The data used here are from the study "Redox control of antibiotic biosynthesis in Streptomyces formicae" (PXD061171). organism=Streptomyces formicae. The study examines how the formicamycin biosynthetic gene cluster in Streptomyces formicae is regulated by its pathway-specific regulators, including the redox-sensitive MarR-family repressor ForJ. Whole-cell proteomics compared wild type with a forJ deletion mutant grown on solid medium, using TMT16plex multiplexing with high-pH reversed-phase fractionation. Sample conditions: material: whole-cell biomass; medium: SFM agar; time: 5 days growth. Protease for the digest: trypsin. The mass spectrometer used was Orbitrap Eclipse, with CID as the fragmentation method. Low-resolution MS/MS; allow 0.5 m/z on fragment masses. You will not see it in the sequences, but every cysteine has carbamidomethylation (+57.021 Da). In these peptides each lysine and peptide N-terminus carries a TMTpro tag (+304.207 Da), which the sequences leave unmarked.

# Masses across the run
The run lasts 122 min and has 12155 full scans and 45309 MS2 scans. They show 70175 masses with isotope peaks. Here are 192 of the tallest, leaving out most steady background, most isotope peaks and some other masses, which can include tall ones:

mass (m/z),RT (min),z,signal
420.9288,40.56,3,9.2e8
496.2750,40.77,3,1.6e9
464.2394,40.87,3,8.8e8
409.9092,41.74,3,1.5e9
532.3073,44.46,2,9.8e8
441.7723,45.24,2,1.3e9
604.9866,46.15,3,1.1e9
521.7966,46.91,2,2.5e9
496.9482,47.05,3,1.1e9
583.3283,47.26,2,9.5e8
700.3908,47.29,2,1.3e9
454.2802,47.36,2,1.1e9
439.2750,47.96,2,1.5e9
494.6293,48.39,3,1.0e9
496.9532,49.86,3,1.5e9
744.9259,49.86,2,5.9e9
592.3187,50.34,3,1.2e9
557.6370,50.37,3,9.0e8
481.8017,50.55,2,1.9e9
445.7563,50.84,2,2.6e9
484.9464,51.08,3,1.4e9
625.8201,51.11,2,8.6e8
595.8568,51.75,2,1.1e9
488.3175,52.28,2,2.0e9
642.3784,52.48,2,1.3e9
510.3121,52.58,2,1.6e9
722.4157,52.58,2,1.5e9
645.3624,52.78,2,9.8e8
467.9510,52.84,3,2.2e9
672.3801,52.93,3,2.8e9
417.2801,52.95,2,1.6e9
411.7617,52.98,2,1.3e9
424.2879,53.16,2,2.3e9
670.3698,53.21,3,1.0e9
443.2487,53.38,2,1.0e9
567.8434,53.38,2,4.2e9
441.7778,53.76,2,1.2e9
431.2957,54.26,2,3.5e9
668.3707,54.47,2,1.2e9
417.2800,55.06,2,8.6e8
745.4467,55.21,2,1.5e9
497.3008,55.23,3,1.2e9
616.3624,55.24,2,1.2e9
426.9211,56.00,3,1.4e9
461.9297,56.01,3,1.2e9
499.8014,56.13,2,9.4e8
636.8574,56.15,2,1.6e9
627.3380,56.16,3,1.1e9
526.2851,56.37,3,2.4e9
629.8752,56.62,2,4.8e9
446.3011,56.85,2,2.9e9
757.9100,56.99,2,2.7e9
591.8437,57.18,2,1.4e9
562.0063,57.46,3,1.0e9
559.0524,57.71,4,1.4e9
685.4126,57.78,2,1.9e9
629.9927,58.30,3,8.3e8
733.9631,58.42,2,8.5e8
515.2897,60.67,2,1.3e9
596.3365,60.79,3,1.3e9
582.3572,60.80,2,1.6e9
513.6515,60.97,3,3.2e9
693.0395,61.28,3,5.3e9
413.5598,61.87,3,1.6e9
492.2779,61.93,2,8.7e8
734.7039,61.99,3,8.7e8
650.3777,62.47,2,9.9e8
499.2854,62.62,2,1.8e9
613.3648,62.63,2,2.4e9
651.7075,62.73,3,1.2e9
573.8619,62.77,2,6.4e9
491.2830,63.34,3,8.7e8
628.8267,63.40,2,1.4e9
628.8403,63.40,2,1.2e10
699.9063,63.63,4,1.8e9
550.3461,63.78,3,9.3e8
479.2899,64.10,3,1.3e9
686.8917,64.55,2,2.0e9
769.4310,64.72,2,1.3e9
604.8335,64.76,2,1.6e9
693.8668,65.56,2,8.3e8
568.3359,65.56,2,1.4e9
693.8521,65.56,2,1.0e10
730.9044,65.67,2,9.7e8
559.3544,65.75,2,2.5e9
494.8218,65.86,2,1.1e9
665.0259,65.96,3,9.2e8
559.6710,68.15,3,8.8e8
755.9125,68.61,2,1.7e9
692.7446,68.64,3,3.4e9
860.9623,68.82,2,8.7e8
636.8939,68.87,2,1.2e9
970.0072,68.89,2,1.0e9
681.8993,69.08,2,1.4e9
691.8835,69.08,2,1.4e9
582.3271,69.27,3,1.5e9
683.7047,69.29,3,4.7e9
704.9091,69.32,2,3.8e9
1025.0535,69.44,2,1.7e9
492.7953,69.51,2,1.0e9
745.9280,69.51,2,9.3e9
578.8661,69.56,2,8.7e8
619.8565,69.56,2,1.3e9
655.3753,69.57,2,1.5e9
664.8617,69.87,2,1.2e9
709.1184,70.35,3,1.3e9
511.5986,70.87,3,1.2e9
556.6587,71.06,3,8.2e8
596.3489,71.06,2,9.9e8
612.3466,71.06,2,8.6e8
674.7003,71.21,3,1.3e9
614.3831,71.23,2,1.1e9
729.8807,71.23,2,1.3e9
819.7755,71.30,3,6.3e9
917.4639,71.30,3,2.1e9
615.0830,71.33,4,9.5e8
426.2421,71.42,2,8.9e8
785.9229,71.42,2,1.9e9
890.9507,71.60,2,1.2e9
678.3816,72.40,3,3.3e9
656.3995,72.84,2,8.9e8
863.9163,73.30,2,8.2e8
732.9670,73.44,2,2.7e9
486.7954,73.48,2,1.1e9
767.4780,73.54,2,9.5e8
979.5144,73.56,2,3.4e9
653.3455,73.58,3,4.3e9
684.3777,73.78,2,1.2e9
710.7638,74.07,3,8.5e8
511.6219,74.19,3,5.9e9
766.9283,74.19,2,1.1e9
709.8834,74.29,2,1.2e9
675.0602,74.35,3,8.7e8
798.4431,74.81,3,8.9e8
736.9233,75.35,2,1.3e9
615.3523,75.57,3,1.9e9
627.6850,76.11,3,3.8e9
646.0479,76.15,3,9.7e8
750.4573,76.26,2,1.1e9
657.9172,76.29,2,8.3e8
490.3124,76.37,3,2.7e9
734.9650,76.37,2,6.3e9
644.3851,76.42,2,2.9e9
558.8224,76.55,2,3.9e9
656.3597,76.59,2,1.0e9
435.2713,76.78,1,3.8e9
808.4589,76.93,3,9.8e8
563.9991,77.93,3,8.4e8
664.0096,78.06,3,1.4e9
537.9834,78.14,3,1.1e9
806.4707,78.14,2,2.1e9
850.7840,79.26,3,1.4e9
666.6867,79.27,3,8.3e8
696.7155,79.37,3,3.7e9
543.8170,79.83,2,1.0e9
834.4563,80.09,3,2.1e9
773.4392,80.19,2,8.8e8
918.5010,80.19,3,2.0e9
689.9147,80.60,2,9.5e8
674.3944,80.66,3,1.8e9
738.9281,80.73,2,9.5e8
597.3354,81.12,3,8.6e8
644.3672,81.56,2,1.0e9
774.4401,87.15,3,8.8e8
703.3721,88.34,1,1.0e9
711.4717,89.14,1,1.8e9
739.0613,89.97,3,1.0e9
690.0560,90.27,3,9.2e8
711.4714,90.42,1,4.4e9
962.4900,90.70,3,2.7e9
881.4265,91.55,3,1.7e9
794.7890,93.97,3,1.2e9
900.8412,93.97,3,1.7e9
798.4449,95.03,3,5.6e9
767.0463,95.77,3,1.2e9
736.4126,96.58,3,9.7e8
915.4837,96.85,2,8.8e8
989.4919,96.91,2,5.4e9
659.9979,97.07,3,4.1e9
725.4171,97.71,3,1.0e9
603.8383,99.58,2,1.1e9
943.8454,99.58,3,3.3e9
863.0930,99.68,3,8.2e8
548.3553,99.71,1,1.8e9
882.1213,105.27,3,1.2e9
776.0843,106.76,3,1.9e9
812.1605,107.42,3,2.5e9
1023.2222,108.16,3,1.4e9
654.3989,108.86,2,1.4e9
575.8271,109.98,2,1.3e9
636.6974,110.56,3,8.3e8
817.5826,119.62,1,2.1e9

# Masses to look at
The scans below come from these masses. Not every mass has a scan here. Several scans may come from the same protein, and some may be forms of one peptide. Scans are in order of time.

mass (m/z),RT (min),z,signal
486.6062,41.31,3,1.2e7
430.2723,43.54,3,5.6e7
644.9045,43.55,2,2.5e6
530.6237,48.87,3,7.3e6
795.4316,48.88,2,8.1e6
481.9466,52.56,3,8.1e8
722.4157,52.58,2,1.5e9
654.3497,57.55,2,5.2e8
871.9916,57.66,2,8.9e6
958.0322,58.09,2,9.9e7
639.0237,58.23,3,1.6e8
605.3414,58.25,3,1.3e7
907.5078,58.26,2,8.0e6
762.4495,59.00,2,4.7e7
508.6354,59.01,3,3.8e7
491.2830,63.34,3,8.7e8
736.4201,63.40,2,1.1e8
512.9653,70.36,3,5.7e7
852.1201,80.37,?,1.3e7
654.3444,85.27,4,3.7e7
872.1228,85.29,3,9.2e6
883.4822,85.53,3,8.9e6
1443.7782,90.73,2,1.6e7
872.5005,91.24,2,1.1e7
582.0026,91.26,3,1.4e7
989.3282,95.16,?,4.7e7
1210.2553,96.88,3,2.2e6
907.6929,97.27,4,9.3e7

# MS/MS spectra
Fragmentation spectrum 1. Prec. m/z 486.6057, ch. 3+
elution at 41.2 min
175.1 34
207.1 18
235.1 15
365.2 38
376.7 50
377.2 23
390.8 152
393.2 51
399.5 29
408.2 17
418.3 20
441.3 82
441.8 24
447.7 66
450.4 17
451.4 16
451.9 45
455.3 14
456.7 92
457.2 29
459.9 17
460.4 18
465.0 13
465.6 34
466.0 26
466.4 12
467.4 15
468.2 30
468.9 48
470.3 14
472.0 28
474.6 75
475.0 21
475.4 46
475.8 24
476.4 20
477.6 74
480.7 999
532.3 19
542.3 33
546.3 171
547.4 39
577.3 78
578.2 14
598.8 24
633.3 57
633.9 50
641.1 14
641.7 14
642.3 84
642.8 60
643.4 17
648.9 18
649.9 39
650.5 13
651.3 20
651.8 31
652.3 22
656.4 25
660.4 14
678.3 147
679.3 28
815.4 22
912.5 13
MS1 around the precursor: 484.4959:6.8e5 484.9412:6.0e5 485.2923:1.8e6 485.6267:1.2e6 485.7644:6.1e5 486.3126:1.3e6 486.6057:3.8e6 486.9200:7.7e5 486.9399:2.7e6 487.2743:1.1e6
Candidate: AVAPHTSISDR (99%)
Fragment ions: 480.7 [prec-H2O+++]; 546.3 [b3]; 390.8 [b5++]; 678.3 [y6]; 456.7 [y8++]; 642.3 [b10++]; 441.3 [b6++]; 577.3 [y5]; 547.4 [b3 iso1]; 175.1 [y1]; 679.3 [y6 iso1]; 377.2 [y3]; 815.4 [y7]; 578.2 [y5 iso1]; 912.5 [y8]

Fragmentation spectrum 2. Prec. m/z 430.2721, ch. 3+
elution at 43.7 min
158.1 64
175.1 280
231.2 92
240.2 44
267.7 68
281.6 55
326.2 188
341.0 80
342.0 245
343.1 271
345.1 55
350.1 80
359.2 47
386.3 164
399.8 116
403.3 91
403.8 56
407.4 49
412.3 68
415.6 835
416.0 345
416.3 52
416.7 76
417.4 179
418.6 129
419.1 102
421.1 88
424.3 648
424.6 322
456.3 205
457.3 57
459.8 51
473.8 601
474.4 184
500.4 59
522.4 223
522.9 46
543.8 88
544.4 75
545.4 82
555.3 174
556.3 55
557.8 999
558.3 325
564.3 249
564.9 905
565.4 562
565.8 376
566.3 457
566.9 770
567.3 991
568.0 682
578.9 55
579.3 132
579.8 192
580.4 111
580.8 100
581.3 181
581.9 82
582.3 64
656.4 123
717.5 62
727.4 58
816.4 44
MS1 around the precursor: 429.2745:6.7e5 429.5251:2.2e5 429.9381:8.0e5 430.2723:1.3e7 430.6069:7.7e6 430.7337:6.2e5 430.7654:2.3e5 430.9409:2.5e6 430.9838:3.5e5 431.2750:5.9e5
Candidate: RTATVLPAR (99%)
Fragment ions: 557.8 [b8++]; 424.3 [prec-H2O+++]; 473.8 [b6++]; 175.1 [y1]; 343.1 [y3]; 522.4 [b7++]; 456.3 [y4]; 326.2 [y3-NH3]; 417.4 [b5++]; 555.3 [y5]; 656.4 [y6]; 231.2 [b1++]; 545.4 [b2-NH3]; 544.4 [b2-H2O]; 158.1 [y1-NH3]; 727.4 [y7]; 457.3 [y4 iso1]; 281.6 [b2++]; 556.3 [y5 iso1]; 816.4 [b5-NH3]

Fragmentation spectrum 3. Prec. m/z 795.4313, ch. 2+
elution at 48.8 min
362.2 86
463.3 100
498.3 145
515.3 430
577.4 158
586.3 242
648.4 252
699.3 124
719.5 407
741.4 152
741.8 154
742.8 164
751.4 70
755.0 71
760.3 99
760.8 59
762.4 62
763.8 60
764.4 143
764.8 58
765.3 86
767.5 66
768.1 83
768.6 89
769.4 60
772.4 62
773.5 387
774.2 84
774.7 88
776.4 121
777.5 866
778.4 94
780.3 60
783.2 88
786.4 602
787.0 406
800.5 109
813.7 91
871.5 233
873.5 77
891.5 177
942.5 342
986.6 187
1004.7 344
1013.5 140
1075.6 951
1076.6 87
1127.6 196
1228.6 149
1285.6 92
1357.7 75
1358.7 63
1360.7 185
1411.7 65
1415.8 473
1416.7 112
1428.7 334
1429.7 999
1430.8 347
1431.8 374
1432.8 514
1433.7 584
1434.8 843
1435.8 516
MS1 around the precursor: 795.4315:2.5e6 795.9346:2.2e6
Candidate: GTNAAATLAPAGDR (99%)
Fragment ions: 1075.6 [b9]; 786.4 [prec-H2O++]; 1415.8 [b13]; 515.3 [y5]; 719.5 [b5]; 773.5 [b6-NH3]; 1004.7 [b8]; 942.5 [y10]; 648.4 [b4]; 586.3 [y6]; 871.5 [y9]; 1127.6 [y12]; 986.6 [b8-H2O]; 891.5 [b7]; 577.4 [b3]; 1228.6 [y13]; 498.3 [y5-NH3 or y11-H2O++]; 1013.5 [y11]; 699.3 [y7]; 1416.7 [b13 iso1]; 800.5 [y8]; 463.3 [b2]; 1076.6 [b9 iso1]; 362.2 [b1]; 873.5 [b7-H2O]; 762.4 [a6]; 772.4 [b6-H2O]

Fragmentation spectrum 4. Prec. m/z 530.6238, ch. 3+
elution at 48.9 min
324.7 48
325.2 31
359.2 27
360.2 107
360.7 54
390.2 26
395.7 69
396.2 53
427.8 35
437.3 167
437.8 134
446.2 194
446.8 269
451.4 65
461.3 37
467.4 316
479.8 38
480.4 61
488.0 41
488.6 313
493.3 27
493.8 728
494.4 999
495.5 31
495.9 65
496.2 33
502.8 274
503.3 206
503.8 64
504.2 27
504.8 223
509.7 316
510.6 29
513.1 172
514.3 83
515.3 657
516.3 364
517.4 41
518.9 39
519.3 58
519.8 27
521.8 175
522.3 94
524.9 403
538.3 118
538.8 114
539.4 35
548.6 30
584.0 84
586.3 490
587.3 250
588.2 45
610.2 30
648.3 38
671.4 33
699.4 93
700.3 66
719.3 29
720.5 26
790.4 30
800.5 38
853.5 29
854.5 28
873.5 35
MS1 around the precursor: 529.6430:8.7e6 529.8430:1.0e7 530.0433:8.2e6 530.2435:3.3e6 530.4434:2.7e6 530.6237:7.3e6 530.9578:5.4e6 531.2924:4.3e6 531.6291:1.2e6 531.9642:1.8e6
The same neutral mass as scan 3, at another charge and at about the same time. Shared peaks include that scan's b4, b5, y5, y6, y7 and y8.
Candidate: GTNAAATLAPAGDR (90%)
Fragment ions: 493.8 [b8-H2O++]; 515.3 [y5]; 586.3 [y6]; 524.9 [prec-H2O+++]; 502.8 [b8++]; 587.3 [y6 iso1]; 446.2 [b7++]; 437.3 [b7-H2O++]; 538.3 [b9++]; 699.4 [y7]; 800.5 [y8]; 648.3 [b4]; 790.4 [b6]; 719.3 [b5]

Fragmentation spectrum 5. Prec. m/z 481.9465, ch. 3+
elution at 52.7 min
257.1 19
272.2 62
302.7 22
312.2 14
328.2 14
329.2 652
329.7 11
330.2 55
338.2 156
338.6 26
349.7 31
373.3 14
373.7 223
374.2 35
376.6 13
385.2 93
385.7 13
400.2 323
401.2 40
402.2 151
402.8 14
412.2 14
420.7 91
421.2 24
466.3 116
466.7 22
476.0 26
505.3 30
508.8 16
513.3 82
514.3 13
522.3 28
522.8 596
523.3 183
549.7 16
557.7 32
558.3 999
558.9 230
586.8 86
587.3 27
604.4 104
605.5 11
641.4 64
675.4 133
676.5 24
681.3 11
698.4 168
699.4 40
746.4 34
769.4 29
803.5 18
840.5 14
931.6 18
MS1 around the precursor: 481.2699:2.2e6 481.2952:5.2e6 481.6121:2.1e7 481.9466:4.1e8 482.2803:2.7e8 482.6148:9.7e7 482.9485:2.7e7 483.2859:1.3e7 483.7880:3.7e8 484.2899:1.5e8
Candidate: EAVAAGQLAGPR (99%)
Fragment ions: 558.3 [b9++]; 329.2 [y3]; 522.8 [b8++]; 400.2 [y4]; 373.7 [b5++]; 698.4 [y7]; 338.2 [b4++]; 402.2 [b6++]; 675.4 [b4]; 466.3 [b7++]; 604.4 [b3]; 385.2 [y8++]; 420.7 [y9++]; 586.8 [b10++]; 513.3 [y5]; 641.4 [y6]; 272.2 [y2]; 401.2 [y4 iso1]; 699.4 [y7 iso1]; 746.4 [b5]; 349.7 [y7++]; 505.3 [b2]; 769.4 [y8]; 476.0 [prec-H2O+++]; 676.5 [b4 iso1]; 803.5 [b6]; 931.6 [b7]; 840.5 [y9]; 514.3 [y5 iso1]; 605.5 [b3 iso1]

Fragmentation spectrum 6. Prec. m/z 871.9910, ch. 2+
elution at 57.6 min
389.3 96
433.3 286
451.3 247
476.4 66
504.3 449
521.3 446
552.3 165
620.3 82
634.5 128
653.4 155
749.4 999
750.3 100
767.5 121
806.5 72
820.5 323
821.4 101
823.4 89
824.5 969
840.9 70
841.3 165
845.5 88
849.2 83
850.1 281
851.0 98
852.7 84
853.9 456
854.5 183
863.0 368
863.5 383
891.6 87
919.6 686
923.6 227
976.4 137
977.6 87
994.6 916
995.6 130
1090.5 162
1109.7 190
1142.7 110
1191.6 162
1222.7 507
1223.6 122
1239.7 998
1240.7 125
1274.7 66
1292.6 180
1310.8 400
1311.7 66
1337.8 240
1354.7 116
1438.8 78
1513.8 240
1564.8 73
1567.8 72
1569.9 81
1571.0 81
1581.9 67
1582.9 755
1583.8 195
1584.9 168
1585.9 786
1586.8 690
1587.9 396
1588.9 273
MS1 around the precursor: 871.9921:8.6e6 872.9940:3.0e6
Candidate: QAPPTQAQLDTLR (45%); else other (55%)
Fragment ions: 1239.7 [y11]; 1222.7 [b9-NH3 or y11-NH3]; 504.3 [y4 or b2]; 1310.8 [y12]; 863.5 [prec-H2O++]; 433.3 [b1]; 1337.8 [b10-NH3]; 1109.7 [b8-NH3]; 1240.7 [y11 iso1]; 1354.7 [b10]; 1142.7 [y10]; 389.3 [y3]; 620.3 [y11++]; 1438.8 [b11-NH3]; 476.4 [a2]; 1311.7 [y12 iso1]

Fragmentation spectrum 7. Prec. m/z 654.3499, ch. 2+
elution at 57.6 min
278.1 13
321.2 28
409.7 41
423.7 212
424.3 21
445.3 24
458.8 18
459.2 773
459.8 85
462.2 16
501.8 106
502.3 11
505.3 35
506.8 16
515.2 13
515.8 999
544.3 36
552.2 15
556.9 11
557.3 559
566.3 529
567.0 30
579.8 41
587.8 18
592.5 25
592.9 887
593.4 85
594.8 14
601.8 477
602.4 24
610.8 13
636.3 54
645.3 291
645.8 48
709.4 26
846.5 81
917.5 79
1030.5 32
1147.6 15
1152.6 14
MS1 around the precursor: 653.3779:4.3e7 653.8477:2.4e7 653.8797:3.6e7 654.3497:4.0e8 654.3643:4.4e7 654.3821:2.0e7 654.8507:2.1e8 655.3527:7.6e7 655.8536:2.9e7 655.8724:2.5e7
Candidate: AEFGHAITAS (99%)
Fragment ions: 515.8 [b7++]; 592.9 [b9-H2O++]; 459.2 [b6++]; 557.3 [b8-H2O++]; 566.3 [b8++]; 601.8 [b9++]; 645.3 [prec-H2O++]; 423.7 [b5++]; 846.5 [b5]; 917.5 [b6]; 505.3 [b2]; 1030.5 [b7]; 709.4 [b4]; 445.3 [y5-NH3]; 278.1 [y3]

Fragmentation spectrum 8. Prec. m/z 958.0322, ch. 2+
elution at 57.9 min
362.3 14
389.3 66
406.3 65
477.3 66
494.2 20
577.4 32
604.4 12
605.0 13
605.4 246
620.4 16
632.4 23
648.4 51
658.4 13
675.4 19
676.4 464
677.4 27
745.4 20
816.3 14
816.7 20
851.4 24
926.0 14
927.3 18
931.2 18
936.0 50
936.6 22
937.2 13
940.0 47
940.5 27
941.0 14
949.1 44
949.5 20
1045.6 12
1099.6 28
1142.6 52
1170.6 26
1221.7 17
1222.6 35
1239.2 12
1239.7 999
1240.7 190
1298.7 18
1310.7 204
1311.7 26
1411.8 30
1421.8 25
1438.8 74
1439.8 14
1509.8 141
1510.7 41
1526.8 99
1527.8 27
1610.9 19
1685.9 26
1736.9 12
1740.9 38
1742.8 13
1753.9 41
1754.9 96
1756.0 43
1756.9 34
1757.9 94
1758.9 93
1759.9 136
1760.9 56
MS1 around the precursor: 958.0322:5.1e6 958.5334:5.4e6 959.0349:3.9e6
Candidate: TAQAPPTQAQLDTLR (99%)
Fragment ions: 1239.7 [y11]; 676.4 [b4]; 605.4 [b3]; 1310.7 [y12]; 1240.7 [y11 iso1]; 1509.8 [y14]; 1526.8 [b12]; 1438.8 [y13]; 477.3 [b2]; 389.3 [y3]; 406.3 [b1]; 1142.6 [y10]; 648.4 [a4]; 949.1 [prec-H2O++]; 1510.7 [y14 iso1]; 1740.9 [b14]; 1222.6 [y11-NH3]; 577.4 [a3]; 1411.8 [b11]; 1099.6 [b8]; 1527.8 [b12 iso1]; 677.4 [b4 iso1]; 1170.6 [b9]; 1311.7 [y12 iso1]; 1421.8 [y13-NH3]; 1610.9 [b13-NH3]; 1298.7 [b10]; 1221.7 [y11-H2O]; 1439.8 [y13 iso1]; 658.4 [b4-H2O]

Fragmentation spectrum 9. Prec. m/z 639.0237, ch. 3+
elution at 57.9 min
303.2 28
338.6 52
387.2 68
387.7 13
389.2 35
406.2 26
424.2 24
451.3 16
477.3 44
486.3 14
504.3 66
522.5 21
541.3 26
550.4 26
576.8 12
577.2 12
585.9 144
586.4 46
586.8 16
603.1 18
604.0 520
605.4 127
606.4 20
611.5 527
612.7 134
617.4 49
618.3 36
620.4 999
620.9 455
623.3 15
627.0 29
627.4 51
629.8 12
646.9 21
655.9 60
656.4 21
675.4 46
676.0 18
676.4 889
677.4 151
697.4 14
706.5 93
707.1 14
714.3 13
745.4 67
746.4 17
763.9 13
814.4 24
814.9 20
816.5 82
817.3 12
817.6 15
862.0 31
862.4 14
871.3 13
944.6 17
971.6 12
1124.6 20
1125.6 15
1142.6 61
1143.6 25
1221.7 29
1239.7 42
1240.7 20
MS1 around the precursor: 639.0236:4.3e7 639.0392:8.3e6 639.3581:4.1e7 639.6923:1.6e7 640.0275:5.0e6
The same neutral mass as scan 8, in a different charge state and at about the same time. Recurring here: scan 8's b1, b2, b3, b4, y3, y10 and y11.
Candidate: TAQAPPTQAQLDTLR (99%)
Fragment ions: 620.4 [y11++]; 676.4 [b4]; 611.5 [y11-H2O++]; 677.4 [b4 iso1]; 585.9 [b9++]; 605.4 [b3]; 706.5 [b11++]; 816.5 [y7]; 745.4 [y6]; 504.3 [y4]; 1142.6 [y10]; 655.9 [y12++]; 617.4 [y5]; 477.3 [b2]; 1239.7 [y11]; 389.2 [y3]; 862.0 [b14-H2O++]; 1221.7 [y11-H2O]; 541.3 [b8-H2O++]; 550.4 [b8++]; 406.2 [b1]; 1143.6 [y10 iso1]; 814.4 [b13++]; 646.9 [y12-H2O++]; 606.4 [b3 iso1]; 1124.6 [y10-H2O]; 1240.7 [y11 iso1]; 746.4 [y6 iso1]; 1125.6 [y10-H2O iso1]

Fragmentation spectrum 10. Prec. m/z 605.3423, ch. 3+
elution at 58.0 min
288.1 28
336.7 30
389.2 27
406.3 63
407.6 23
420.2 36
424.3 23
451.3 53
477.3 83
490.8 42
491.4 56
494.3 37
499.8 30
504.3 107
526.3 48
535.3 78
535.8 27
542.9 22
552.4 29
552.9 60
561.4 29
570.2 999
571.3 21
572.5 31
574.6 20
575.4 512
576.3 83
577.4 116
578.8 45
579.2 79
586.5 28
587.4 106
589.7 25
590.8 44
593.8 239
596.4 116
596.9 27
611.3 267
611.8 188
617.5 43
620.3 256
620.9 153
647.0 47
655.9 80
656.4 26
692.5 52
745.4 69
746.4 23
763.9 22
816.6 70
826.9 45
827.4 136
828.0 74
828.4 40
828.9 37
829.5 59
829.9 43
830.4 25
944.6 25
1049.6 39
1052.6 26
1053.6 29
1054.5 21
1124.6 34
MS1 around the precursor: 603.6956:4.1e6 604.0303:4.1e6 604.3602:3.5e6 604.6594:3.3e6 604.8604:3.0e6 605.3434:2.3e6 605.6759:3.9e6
Against scan 9, the neutral mass is about 101.04 Da lighter. The two peak together, so the shorter may have broken off the longer in the ion source. Shared peaks include scan 9's y3, y5, y6, y7 and y11++. Moved by the same mass, divided by the ion's charge: that scan's b4 to 575.4 (b3 here), b8++ to 499.8 (b7++ here), b9++ to 535.3 (b8++ here), b13++ to 763.9 (b12++ here).
Candidate: AQAPPTQAQLDTLR (99%)
Fragment ions: 575.4 [b3]; 611.3 [y11-H2O++]; 620.3 [y11++]; 504.3 [y4 or b2]; 576.3 [b3 iso1]; 535.3 [b8++]; 816.6 [y7]; 745.4 [y6]; 617.5 [y5]; 499.8 [b7++]; 288.1 [y2]; 389.2 [y3]; 944.6 [y8]; 746.4 [y6 iso1]; 763.9 [b12++]

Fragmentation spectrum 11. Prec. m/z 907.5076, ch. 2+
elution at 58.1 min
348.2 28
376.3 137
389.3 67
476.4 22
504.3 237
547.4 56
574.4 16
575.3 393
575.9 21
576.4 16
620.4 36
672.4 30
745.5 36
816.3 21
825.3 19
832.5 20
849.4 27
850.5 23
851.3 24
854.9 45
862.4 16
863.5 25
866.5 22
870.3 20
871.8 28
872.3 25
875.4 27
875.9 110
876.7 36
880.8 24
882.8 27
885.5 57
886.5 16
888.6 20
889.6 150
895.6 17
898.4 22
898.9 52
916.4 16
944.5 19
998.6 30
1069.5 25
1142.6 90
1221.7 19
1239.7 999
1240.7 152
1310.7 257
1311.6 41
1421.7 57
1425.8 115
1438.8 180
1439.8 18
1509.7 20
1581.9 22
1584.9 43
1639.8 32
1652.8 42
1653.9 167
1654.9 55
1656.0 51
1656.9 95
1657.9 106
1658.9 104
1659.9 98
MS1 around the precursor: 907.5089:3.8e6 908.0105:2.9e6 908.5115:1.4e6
Same neutral mass as scan 10, in a different charge state and at about the same time. The peaks in common include that scan's b3, y3, y6, y7 and y11++.
Candidate: AQAPPTQAQLDTLR (99%)
Fragment ions: 1239.7 [y11]; 575.3 [b3]; 1310.7 [y12 or b10]; 504.3 [y4 or b2]; 1438.8 [y13]; 1240.7 [y11 iso1]; 376.3 [b1]; 1425.8 [b11]; 1142.6 [y10]; 389.3 [y3]; 1421.7 [y13-NH3]; 547.4 [a3]; 745.5 [y6]; 620.4 [y11++]; 1639.8 [b13]; 998.6 [b7]; 672.4 [b4]; 348.2 [a1]; 1069.5 [b8]; 476.4 [a2]; 816.3 [y7]; 1221.7 [y11-H2O]; 1439.8 [y13 iso1]

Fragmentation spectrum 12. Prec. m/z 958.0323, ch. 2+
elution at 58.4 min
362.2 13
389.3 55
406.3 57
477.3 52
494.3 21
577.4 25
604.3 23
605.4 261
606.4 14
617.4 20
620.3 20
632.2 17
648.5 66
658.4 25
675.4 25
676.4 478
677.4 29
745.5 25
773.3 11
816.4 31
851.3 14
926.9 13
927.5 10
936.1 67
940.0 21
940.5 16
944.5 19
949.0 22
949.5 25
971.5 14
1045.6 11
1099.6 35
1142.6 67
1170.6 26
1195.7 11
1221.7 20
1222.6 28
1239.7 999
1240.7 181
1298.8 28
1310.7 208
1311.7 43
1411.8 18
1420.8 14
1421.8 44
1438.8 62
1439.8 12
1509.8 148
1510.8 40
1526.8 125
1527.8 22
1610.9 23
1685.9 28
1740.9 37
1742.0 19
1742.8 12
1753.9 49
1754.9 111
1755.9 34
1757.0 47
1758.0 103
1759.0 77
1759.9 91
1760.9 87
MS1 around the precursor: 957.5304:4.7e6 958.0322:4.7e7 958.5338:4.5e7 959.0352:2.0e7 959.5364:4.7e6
Same precursor as scan 8. The peaks in common include that scan's b12, b14, y3, y10, y11, y12, y13 and y14.
Candidate: TAQAPPTQAQLDTLR (99%)
Fragment ions: 1239.7 [y11]; 676.4 [b4]; 605.4 [b3]; 1310.7 [y12]; 1240.7 [y11 iso1]; 1509.8 [y14]; 1526.8 [b12]; 1142.6 [y10]; 648.5 [a4]; 1438.8 [y13]; 406.3 [b1]; 389.3 [y3]; 477.3 [b2]; 1421.8 [y13-NH3]; 1311.7 [y12 iso1]; 1510.8 [y14 iso1]; 1740.9 [b14]; 1099.6 [b8]; 816.4 [y7]; 677.4 [b4 iso1]; 1298.8 [b10]; 1222.6 [y11-NH3]; 1170.6 [b9]; 658.4 [b4-H2O]; 577.4 [a3]; 1610.9 [b13-NH3]; 949.0 [prec-H2O++]; 1527.8 [b12 iso1]; 1221.7 [y11-H2O]; 617.4 [y5]; 1742.0 [b14 iso1]; 1411.8 [b11]; 971.5 [b7]; 606.4 [b3 iso1]; 1439.8 [y13 iso1]

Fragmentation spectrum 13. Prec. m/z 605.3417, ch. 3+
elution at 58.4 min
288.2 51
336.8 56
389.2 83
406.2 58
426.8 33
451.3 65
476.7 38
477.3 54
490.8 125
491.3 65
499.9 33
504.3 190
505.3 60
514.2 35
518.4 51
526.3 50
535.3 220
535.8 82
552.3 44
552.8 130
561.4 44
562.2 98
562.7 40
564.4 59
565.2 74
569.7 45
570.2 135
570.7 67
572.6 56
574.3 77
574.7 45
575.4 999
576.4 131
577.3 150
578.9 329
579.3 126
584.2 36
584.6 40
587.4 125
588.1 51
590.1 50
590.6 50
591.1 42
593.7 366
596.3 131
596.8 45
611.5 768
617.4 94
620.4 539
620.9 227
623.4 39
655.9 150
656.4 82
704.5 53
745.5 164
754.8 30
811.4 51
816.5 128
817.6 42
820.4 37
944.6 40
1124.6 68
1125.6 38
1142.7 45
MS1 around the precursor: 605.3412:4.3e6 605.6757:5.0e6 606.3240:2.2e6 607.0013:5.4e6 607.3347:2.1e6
Same precursor as scan 10 and at about the same time. Shared peaks include that scan's b7++, b8++, y3, y5, y6, y7, y8 and y11++.
Candidate: AQAPPTQAQLDTLR (99%)
Fragment ions: 575.4 [b3]; 611.5 [y11-H2O++]; 620.4 [y11++]; 535.3 [b8++]; 504.3 [y4 or b2]; 745.5 [y6]; 655.9 [y12++ or b10++]; 576.4 [b3 iso1]; 816.5 [y7]; 490.8 [b7-H2O++]; 617.4 [y5]; 389.2 [y3]; 1124.6 [y10-H2O]; 1142.7 [y10]; 817.6 [y7 iso1]; 944.6 [y8]; 499.9 [b7++]

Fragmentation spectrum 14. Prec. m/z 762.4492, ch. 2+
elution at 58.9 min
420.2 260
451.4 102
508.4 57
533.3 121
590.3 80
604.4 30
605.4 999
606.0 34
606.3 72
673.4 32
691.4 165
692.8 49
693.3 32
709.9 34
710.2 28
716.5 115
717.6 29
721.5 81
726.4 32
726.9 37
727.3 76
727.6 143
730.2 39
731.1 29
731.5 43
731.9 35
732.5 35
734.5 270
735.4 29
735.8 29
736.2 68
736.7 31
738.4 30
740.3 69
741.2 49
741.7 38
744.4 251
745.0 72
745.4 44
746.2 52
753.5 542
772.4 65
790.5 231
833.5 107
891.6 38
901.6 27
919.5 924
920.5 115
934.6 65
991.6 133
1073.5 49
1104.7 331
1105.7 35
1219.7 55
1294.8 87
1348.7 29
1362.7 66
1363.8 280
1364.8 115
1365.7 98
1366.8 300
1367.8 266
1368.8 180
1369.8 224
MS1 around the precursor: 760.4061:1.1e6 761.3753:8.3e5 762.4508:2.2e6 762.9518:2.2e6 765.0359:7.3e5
Candidate: DLGTVEPGK (99%)
Fragment ions: 605.4 [y3]; 919.5 [b6]; 753.5 [prec-H2O++]; 1104.7 [y8]; 734.5 [y4]; 420.2 [b1]; 790.5 [b5]; 691.4 [b4]; 991.6 [y7]; 533.3 [b2]; 716.5 [y4-H2O]; 920.5 [b6 iso1]; 833.5 [y5]; 451.4 [y1]; 590.3 [b3]; 772.4 [b5-H2O]; 934.6 [y6]; 508.4 [y2]; 1073.5 [b8]; 891.6 [a6]; 1105.7 [y8 iso1]; 673.4 [b4-H2O]; 717.6 [y4-H2O iso1]; 735.4 [y4 iso1]; 901.6 [b6-H2O]

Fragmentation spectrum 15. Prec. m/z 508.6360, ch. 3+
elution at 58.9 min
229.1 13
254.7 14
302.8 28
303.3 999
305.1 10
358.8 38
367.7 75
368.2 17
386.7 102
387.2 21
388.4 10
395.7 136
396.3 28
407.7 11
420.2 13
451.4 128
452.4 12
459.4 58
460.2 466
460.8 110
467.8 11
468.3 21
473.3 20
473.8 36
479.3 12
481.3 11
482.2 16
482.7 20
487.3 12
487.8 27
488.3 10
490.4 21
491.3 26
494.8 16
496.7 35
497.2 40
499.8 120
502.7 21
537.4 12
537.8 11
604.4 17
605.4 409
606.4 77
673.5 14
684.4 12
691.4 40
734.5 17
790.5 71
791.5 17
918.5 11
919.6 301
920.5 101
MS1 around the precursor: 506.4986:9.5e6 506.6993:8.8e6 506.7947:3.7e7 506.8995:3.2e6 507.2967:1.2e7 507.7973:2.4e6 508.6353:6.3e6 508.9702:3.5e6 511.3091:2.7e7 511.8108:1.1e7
The same neutral mass as scan 14, at another charge and at about the same time. Shared peaks include that scan's b4, b5, b6, y1 and y3.
Candidate: DLGTVEPGK (99%)
Fragment ions: 303.3 [y3++]; 460.2 [b6++]; 605.4 [y3]; 919.6 [b6]; 395.7 [b5++]; 451.4 [y1]; 499.8 [b7-H2O++]; 386.7 [b5-H2O++]; 920.5 [b6 iso1]; 606.4 [y3 iso1]; 367.7 [y4++]; 790.5 [b5]; 691.4 [b4]; 358.8 [y4-H2O++]; 491.3 [y2-NH3]; 502.7 [prec-H2O+++]; 490.4 [y2-H2O]; 791.5 [b5 iso1]; 452.4 [y1 iso1]

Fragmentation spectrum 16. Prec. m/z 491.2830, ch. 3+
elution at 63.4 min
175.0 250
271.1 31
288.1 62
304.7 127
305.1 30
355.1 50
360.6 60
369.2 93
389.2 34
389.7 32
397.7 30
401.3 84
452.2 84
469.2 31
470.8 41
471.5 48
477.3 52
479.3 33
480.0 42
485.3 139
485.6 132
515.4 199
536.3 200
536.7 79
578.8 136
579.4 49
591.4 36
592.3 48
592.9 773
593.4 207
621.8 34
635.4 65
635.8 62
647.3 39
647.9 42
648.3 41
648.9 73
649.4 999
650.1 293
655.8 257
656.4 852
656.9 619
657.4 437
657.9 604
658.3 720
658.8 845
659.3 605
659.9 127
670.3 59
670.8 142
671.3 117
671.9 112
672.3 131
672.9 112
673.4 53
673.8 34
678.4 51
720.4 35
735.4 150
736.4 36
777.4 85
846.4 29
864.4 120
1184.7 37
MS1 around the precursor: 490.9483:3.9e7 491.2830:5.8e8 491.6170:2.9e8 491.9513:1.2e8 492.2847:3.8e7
Candidate: FREGYNLIR (99%)
Fragment ions: 649.4 [b8++]; 592.9 [b7++]; 175.0 [y1]; 536.3 [b6++]; 515.4 [y4]; 735.4 [y6]; 485.3 [prec-H2O+++]; 304.7 [b2++]; 864.4 [y7]; 369.2 [b3++]; 777.4 [b4-NH3]; 401.3 [y3]; 452.2 [b1]; 288.1 [y2]; 678.4 [y5]; 1184.7 [b7]; 736.4 [y6 iso1]; 591.4 [b2-NH3]; 720.4 [b3-NH3]; 479.3 [b5++]; 271.1 [y2-NH3]; 397.7 [b4++]; 846.4 [y7-H2O]

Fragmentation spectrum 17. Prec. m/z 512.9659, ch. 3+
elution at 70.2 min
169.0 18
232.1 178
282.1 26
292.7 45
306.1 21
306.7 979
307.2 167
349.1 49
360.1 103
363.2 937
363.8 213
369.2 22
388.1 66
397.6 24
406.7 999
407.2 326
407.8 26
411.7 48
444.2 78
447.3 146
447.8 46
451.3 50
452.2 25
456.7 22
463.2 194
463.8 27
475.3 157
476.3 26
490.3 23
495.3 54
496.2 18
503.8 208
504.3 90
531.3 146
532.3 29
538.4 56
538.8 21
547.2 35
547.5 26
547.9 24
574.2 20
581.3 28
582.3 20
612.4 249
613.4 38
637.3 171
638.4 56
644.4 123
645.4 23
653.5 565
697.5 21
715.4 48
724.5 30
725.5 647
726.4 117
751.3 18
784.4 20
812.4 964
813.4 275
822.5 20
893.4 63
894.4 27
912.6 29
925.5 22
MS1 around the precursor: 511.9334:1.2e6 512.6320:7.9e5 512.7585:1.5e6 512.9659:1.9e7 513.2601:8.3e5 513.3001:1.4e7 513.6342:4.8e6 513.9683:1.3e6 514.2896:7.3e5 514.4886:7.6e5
Candidate: GIHLPALSPDGR (99%)
Fragment ions: 406.7 [y8++]; 306.7 [b3++]; 812.4 [y8]; 363.2 [b4++]; 725.5 [b4]; 653.5 [b10++]; 813.4 [y8 iso1]; 612.4 [b3]; 503.8 [b7++]; 463.2 [y9++]; 232.1 [y2]; 475.3 [b2]; 531.3 [y5]; 447.3 [b6++ or a2]; 644.4 [y6]; 726.4 [b4 iso1]; 444.2 [y4]; 715.4 [y7]; 613.4 [b3 iso1]; 532.3 [y5 iso1]; 476.3 [b2 iso1]; 547.5 [b8++]; 645.4 [y6 iso1]; 925.5 [y9]; 822.5 [b5]

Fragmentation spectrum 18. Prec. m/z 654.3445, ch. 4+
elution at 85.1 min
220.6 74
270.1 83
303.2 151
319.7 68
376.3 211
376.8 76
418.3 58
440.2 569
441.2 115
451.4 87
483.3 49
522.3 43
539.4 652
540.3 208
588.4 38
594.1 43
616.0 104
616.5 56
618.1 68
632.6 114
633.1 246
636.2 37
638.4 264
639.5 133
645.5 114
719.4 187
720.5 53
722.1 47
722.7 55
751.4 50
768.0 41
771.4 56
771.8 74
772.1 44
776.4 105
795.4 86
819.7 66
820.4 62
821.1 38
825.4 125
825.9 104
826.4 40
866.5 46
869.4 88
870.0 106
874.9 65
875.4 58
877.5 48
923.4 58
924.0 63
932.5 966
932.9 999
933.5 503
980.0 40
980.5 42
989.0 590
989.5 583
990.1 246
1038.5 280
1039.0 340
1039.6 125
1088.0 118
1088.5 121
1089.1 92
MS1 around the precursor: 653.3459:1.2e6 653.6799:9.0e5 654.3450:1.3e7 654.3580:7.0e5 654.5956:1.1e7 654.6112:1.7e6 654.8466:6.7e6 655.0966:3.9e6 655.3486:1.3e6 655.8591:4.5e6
Candidate: LWDGTGETVRDDVDIVVHAGR (99%)
Fragment ions: 932.9 [b14++]; 539.4 [y5]; 989.0 [b15++]; 440.2 [y4]; 1039.0 [b16++]; 638.4 [y6]; 376.3 [y7++]; 540.3 [y5 iso1]; 719.4 [b3]; 303.2 [y3]; 639.5 [y6 iso1]; 825.4 [b12++]; 1088.5 [b17++]; 441.2 [y4 iso1]; 776.4 [b4 or y14++]; 869.4 [y16++]; 451.4 [y12+++]; 795.4 [b19+++]; 270.1 [y5++]; 220.6 [y4++]; 319.7 [y6++]; 874.9 [b13++]; 923.4 [b14-H2O++]; 418.3 [b1]; 720.5 [b3 iso1]; 751.4 [y7]; 483.3 [y9++]; 877.5 [b5]; 866.5 [y8]; 522.3 [y5-NH3]; 980.0 [b15-H2O++]

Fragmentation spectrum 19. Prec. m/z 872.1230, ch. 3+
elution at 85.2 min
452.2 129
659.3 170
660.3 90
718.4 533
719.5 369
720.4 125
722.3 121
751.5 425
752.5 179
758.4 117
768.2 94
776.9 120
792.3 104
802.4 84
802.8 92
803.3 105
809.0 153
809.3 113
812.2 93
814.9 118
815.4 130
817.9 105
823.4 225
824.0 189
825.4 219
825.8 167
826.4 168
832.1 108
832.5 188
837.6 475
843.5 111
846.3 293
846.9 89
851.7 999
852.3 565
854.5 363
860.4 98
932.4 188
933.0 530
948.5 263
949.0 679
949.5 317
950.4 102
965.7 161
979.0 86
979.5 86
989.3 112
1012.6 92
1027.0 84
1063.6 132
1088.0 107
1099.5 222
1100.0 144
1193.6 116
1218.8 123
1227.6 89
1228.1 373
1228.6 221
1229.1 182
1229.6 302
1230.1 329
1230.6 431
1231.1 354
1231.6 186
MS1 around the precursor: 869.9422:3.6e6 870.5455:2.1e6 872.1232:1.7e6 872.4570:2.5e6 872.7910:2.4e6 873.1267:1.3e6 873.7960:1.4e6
The same neutral mass as scan 18, in a different charge state and at about the same time. Shared peaks include that scan's b12++, b15++ and y7.
Candidate: LWDGTGETVRDDVDIVVHAGR (90%)
Fragment ions: 751.5 [y7]; 948.5 [y18++ or y9-NH3]; 1099.5 [y20++]; 825.4 [b12++]; 932.4 [b14++]; 752.5 [y7 iso1]; 965.7 [y9]; 1063.6 [b7]; 758.4 [b4-H2O]; 989.3 [b15++]; 1088.0 [b17++]

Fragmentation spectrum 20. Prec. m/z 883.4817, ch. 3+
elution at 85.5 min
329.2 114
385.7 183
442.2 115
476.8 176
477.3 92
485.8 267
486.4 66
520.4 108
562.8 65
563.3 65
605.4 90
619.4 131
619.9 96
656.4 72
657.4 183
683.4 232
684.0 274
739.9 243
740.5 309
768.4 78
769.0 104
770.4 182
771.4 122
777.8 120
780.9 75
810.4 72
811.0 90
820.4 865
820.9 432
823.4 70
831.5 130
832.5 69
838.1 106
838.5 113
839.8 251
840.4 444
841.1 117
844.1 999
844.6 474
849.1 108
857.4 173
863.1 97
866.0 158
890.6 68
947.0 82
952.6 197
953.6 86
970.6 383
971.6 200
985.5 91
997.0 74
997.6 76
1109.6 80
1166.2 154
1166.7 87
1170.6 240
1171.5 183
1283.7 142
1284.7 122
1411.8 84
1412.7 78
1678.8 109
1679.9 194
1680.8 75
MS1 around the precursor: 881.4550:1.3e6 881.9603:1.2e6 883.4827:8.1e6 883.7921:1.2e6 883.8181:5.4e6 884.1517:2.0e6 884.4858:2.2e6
Candidate: TGGHLLSPGIQLGQDLTSHLQAT (99%)
Fragment ions: 844.1 [b22+++]; 820.4 [b21+++]; 840.4 [y16++]; 970.6 [b7]; 485.8 [b7++]; 739.9 [b12++ or b19+++]; 1170.6 [y11]; 683.4 [b11++]; 971.6 [b7 iso1]; 952.6 [b7-H2O]; 1171.5 [y11 iso1]; 385.7 [b5++]; 657.4 [b4]; 770.4 [b5]; 1283.7 [y12]; 619.4 [b10++]; 1284.7 [y12 iso1]; 777.8 [b20+++]; 442.2 [b6++]; 329.2 [b4++ or y6++]; 1678.8 [y16]; 520.4 [b3]; 985.5 [y9]; 953.6 [b7-H2O iso1]; 1411.8 [y13]; 947.0 [b16++]; 1109.6 [b19++]; 1412.7 [y13 iso1]; 768.4 [b13++]; 656.4 [y6]; 823.4 [b14-H2O++]; 563.3 [b9++]

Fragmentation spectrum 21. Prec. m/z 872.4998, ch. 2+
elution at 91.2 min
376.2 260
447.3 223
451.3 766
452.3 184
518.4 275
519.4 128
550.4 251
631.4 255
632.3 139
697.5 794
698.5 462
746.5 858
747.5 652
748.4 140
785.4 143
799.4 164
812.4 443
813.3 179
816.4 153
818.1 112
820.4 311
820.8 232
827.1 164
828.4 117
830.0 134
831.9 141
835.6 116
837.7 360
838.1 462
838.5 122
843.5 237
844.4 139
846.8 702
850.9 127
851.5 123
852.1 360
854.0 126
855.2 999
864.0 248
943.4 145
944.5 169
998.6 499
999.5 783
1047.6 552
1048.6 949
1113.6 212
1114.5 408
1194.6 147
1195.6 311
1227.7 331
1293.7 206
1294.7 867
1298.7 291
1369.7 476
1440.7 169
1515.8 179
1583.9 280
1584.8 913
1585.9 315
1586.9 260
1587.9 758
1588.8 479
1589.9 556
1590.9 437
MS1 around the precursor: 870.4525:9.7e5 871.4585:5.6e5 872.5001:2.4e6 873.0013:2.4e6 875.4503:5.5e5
Candidate: AAALDWDFVK (99%)
Fragment ions: 746.5 [b5]; 697.5 [y3]; 451.3 [y1]; 1047.6 [b7]; 998.6 [y5]; 698.5 [y3 iso1]; 812.4 [y4]; 518.4 [b3]; 376.2 [b1]; 631.4 [b4]; 550.4 [y2]; 447.3 [b2]; 1113.6 [y6]; 1293.7 [b9]; 452.3 [y1 iso1]; 813.3 [y4 iso1]; 1194.6 [b8]; 632.3 [b4 iso1]; 519.4 [b3 iso1]

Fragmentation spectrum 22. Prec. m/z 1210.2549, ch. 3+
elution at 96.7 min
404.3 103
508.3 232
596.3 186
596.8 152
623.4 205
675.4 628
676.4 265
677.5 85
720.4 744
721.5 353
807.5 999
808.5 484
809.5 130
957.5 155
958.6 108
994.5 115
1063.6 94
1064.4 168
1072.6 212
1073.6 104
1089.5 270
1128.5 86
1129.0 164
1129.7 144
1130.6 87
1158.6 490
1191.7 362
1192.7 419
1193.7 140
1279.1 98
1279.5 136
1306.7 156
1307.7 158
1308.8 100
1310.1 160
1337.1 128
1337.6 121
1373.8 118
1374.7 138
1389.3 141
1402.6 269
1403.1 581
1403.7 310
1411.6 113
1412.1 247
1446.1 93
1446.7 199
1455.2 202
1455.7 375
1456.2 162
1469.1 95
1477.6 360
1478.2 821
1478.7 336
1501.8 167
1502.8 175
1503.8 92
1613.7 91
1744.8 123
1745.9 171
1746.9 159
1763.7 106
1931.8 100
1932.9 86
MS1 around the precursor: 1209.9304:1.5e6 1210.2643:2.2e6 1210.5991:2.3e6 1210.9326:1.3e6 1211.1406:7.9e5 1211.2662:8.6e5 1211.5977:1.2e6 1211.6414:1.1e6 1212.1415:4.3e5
Candidate: VTGLPGQDGPFQ(+0.98)DGAWEDFDPTWSPDGK (75%); else VTGLPGQ(+0.98)DGPFQDGAWEDFDPTWSPDGK (5%); else other (20%)
Fragment ions for the first candidate: 807.5 [y5]; 720.4 [y4]; 675.4 [b4]; 808.5 [y5 iso1]; 1191.7 [y8]; 1477.6 [y24++]; 721.5 [y4 iso1]; 676.4 [b4 iso1]; 1412.1 [b23++]; 508.3 [y2]; 1072.6 [b8]; 623.4 [y3]; 1455.2 [b24++]; 596.3 [y8++]; 1502.8 [b12]; 1745.9 [b15]; 1064.4 [y16++]; 1746.9 [b15 iso1]; 1307.7 [y9 iso1]; 1306.7 [y9]; 957.5 [b7]; 1129.7 [b9]; 1279.5 [y20++]; 1337.1 [y21++]; 1373.8 [b11]; 958.6 [b7 iso1]; 1073.6 [b8 iso1]; 404.3 [b1]; 1931.8 [b16]; 1446.1 [b24-H2O++]; 1613.7 [y27++]; 1130.6 [b9 iso1]; 1128.5 [y17++]; 1932.9 [b16 iso1]

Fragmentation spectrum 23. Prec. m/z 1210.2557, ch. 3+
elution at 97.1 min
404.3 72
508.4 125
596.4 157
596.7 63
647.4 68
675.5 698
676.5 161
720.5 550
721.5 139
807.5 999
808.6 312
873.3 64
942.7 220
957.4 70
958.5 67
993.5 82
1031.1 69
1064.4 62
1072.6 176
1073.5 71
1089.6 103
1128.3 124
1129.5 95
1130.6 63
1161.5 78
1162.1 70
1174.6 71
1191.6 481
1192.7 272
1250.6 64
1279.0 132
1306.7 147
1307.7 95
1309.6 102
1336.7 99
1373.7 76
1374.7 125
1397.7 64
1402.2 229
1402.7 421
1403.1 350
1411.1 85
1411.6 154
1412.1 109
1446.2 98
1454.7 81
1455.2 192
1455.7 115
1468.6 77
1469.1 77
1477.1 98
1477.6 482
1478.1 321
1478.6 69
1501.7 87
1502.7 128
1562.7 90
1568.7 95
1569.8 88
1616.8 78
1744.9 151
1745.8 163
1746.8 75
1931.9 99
Candidate: VTGLPGQDGPFQ(+0.98)DGAWEDFDPTWSPDGK (45%); else VTGLPGQDGPFQDGAWEDFDPTWSPDGK picked at isotope +1 (20%); else other (35%)
Fragment ions for the first candidate: 807.5 [y5]; 675.5 [b4]; 720.5 [y4]; 1477.6 [y24++]; 1191.6 [y8]; 1402.7 [b23-H2O++]; 808.6 [y5 iso1]; 1192.7 [y8 iso1]; 942.7 [y13++]; 1455.2 [b24++]; 1072.6 [b8]; 676.5 [b4 iso1]; 596.4 [y8++]; 1411.6 [b23++]; 1306.7 [y9]; 721.5 [y4 iso1]; 1279.0 [y20++]; 1502.7 [b12]; 508.4 [y2]; 1309.6 [b22-H2O++]; 1336.7 [y21++]; 1931.9 [b16]; 1446.2 [b24-H2O++]; 1307.7 [y9 iso1]; 1129.5 [b9]; 1568.7 [y11]; 1562.7 [y26++]; 1569.8 [y11 iso1]; 993.5 [y6]; 1373.7 [b11]; 404.3 [b1]; 1174.6 [y8-NH3]; 1073.5 [b8 iso1]; 1162.1 [b19++]; 1031.1 [b17++]; 647.4 [a4]; 873.3 [b15++]; 1250.6 [y19++]; 1130.6 [b9 iso1]; 1064.4 [y16++]

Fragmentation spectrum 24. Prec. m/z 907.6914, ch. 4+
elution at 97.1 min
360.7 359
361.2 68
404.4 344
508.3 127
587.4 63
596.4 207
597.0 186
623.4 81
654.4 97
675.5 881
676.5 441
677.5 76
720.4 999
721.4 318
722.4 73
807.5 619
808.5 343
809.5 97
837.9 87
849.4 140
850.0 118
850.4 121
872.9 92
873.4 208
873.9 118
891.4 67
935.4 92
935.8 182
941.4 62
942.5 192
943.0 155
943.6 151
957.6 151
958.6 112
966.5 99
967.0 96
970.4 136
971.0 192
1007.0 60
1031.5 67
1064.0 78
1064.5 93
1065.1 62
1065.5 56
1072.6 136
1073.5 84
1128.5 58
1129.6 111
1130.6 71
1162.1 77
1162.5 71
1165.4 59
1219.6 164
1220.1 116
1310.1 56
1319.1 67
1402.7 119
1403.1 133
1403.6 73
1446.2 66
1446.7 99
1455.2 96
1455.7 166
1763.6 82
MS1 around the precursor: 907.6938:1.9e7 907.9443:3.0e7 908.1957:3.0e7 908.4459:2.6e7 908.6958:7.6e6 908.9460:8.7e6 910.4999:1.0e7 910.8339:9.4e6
Candidate: VTGLPGQDGPFQDGAWEDFDPTWSPDGK (99%)
Fragment ions: 720.4 [y4]; 675.5 [b4]; 807.5 [y5]; 676.5 [b4 iso1]; 360.7 [y4++]; 404.4 [b1 or y5++]; 808.5 [y5 iso1]; 721.4 [y4 iso1]; 873.4 [b15++]; 596.4 [y8++]; 942.5 [y13++]; 957.6 [b7]; 849.4 [y12++]; 1072.6 [b8]; 508.3 [y2]; 958.6 [b7 iso1]; 1129.6 [b9]; 966.5 [b16++]; 837.9 [b14++]; 1073.5 [b8 iso1]; 623.4 [y3]; 1064.0 [y16++]; 1130.6 [b9 iso1]; 1128.5 [y17++]

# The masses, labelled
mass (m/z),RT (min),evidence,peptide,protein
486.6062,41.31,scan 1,AVAPHTSISDR,TolB protein (A0A291Q171)
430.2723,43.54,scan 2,RTATVLPAR,TolB protein (A0A291Q171)
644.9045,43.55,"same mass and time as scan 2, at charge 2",RTATVLPAR,TolB protein (A0A291Q171)
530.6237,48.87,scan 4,GTNAAATLAPAGDR,TolB protein (A0A291Q171)
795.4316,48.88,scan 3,GTNAAATLAPAGDR,TolB protein (A0A291Q171)
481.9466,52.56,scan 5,EAVAAGQLAGPR,TolB protein (A0A291Q171)
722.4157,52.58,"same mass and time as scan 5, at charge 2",EAVAAGQLAGPR,TolB protein (A0A291Q171)
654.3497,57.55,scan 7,AEFGHAITAS,TolB protein (A0A291Q171)
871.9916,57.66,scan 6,QAPPTQAQLDTLR (only a guess),"TolB protein (A0A291Q171), if the peptide is right"
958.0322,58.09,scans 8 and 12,TAQAPPTQAQLDTLR,TolB protein (A0A291Q171)
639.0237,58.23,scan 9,TAQAPPTQAQLDTLR,TolB protein (A0A291Q171)
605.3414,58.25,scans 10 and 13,AQAPPTQAQLDTLR,TolB protein (A0A291Q171)
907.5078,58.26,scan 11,AQAPPTQAQLDTLR,TolB protein (A0A291Q171)
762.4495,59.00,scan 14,DLGTVEPGK,TolB protein (A0A291Q171)
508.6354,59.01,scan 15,DLGTVEPGK,TolB protein (A0A291Q171)
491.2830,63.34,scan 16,FREGYNLIR,TolB protein (A0A291Q171)
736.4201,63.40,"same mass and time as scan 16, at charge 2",FREGYNLIR,TolB protein (A0A291Q171)
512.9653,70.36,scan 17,GIHLPALSPDGR,TolB protein (A0A291Q171)
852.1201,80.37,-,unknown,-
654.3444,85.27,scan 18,LWDGTGETVRDDVDIVVHAGR,TolB protein (A0A291Q171)
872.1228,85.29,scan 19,LWDGTGETVRDDVDIVVHAGR,TolB protein (A0A291Q171)
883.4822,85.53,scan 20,TGGHLLSPGIQLGQDLTSHLQAT,TolB protein (A0A291Q171)
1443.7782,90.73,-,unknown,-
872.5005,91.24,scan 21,AAALDWDFVK,TolB protein (A0A291Q171)
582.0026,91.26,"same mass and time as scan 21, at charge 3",AAALDWDFVK,TolB protein (A0A291Q171)
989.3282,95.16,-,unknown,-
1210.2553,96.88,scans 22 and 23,VTGLPGQDGPFQ(+0.98)DGAWEDFDPTWSPDGK (site uncertain),TolB protein (A0A291Q171)
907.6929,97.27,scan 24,VTGLPGQDGPFQDGAWEDFDPTWSPDGK,TolB protein (A0A291Q171)

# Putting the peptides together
- Scans 1, 2, 3, 4, 5, 7, 8, 9, 10, 11, 12, 13, 14, 15, 16, 17, 18, 19, 20, 21, 22 and 24: 14 peptides of TolB protein (KY5_0227c, A0A291Q171). These scans cover residues 53-66, 182-209, 367-378, 521-529, 542-552, 651-671, 744-755, 789-798, 823-845, 848-857, 915-929, 979-987 and 994-1002 of its 1080 residues. Scans 6 and 23 may belong here too.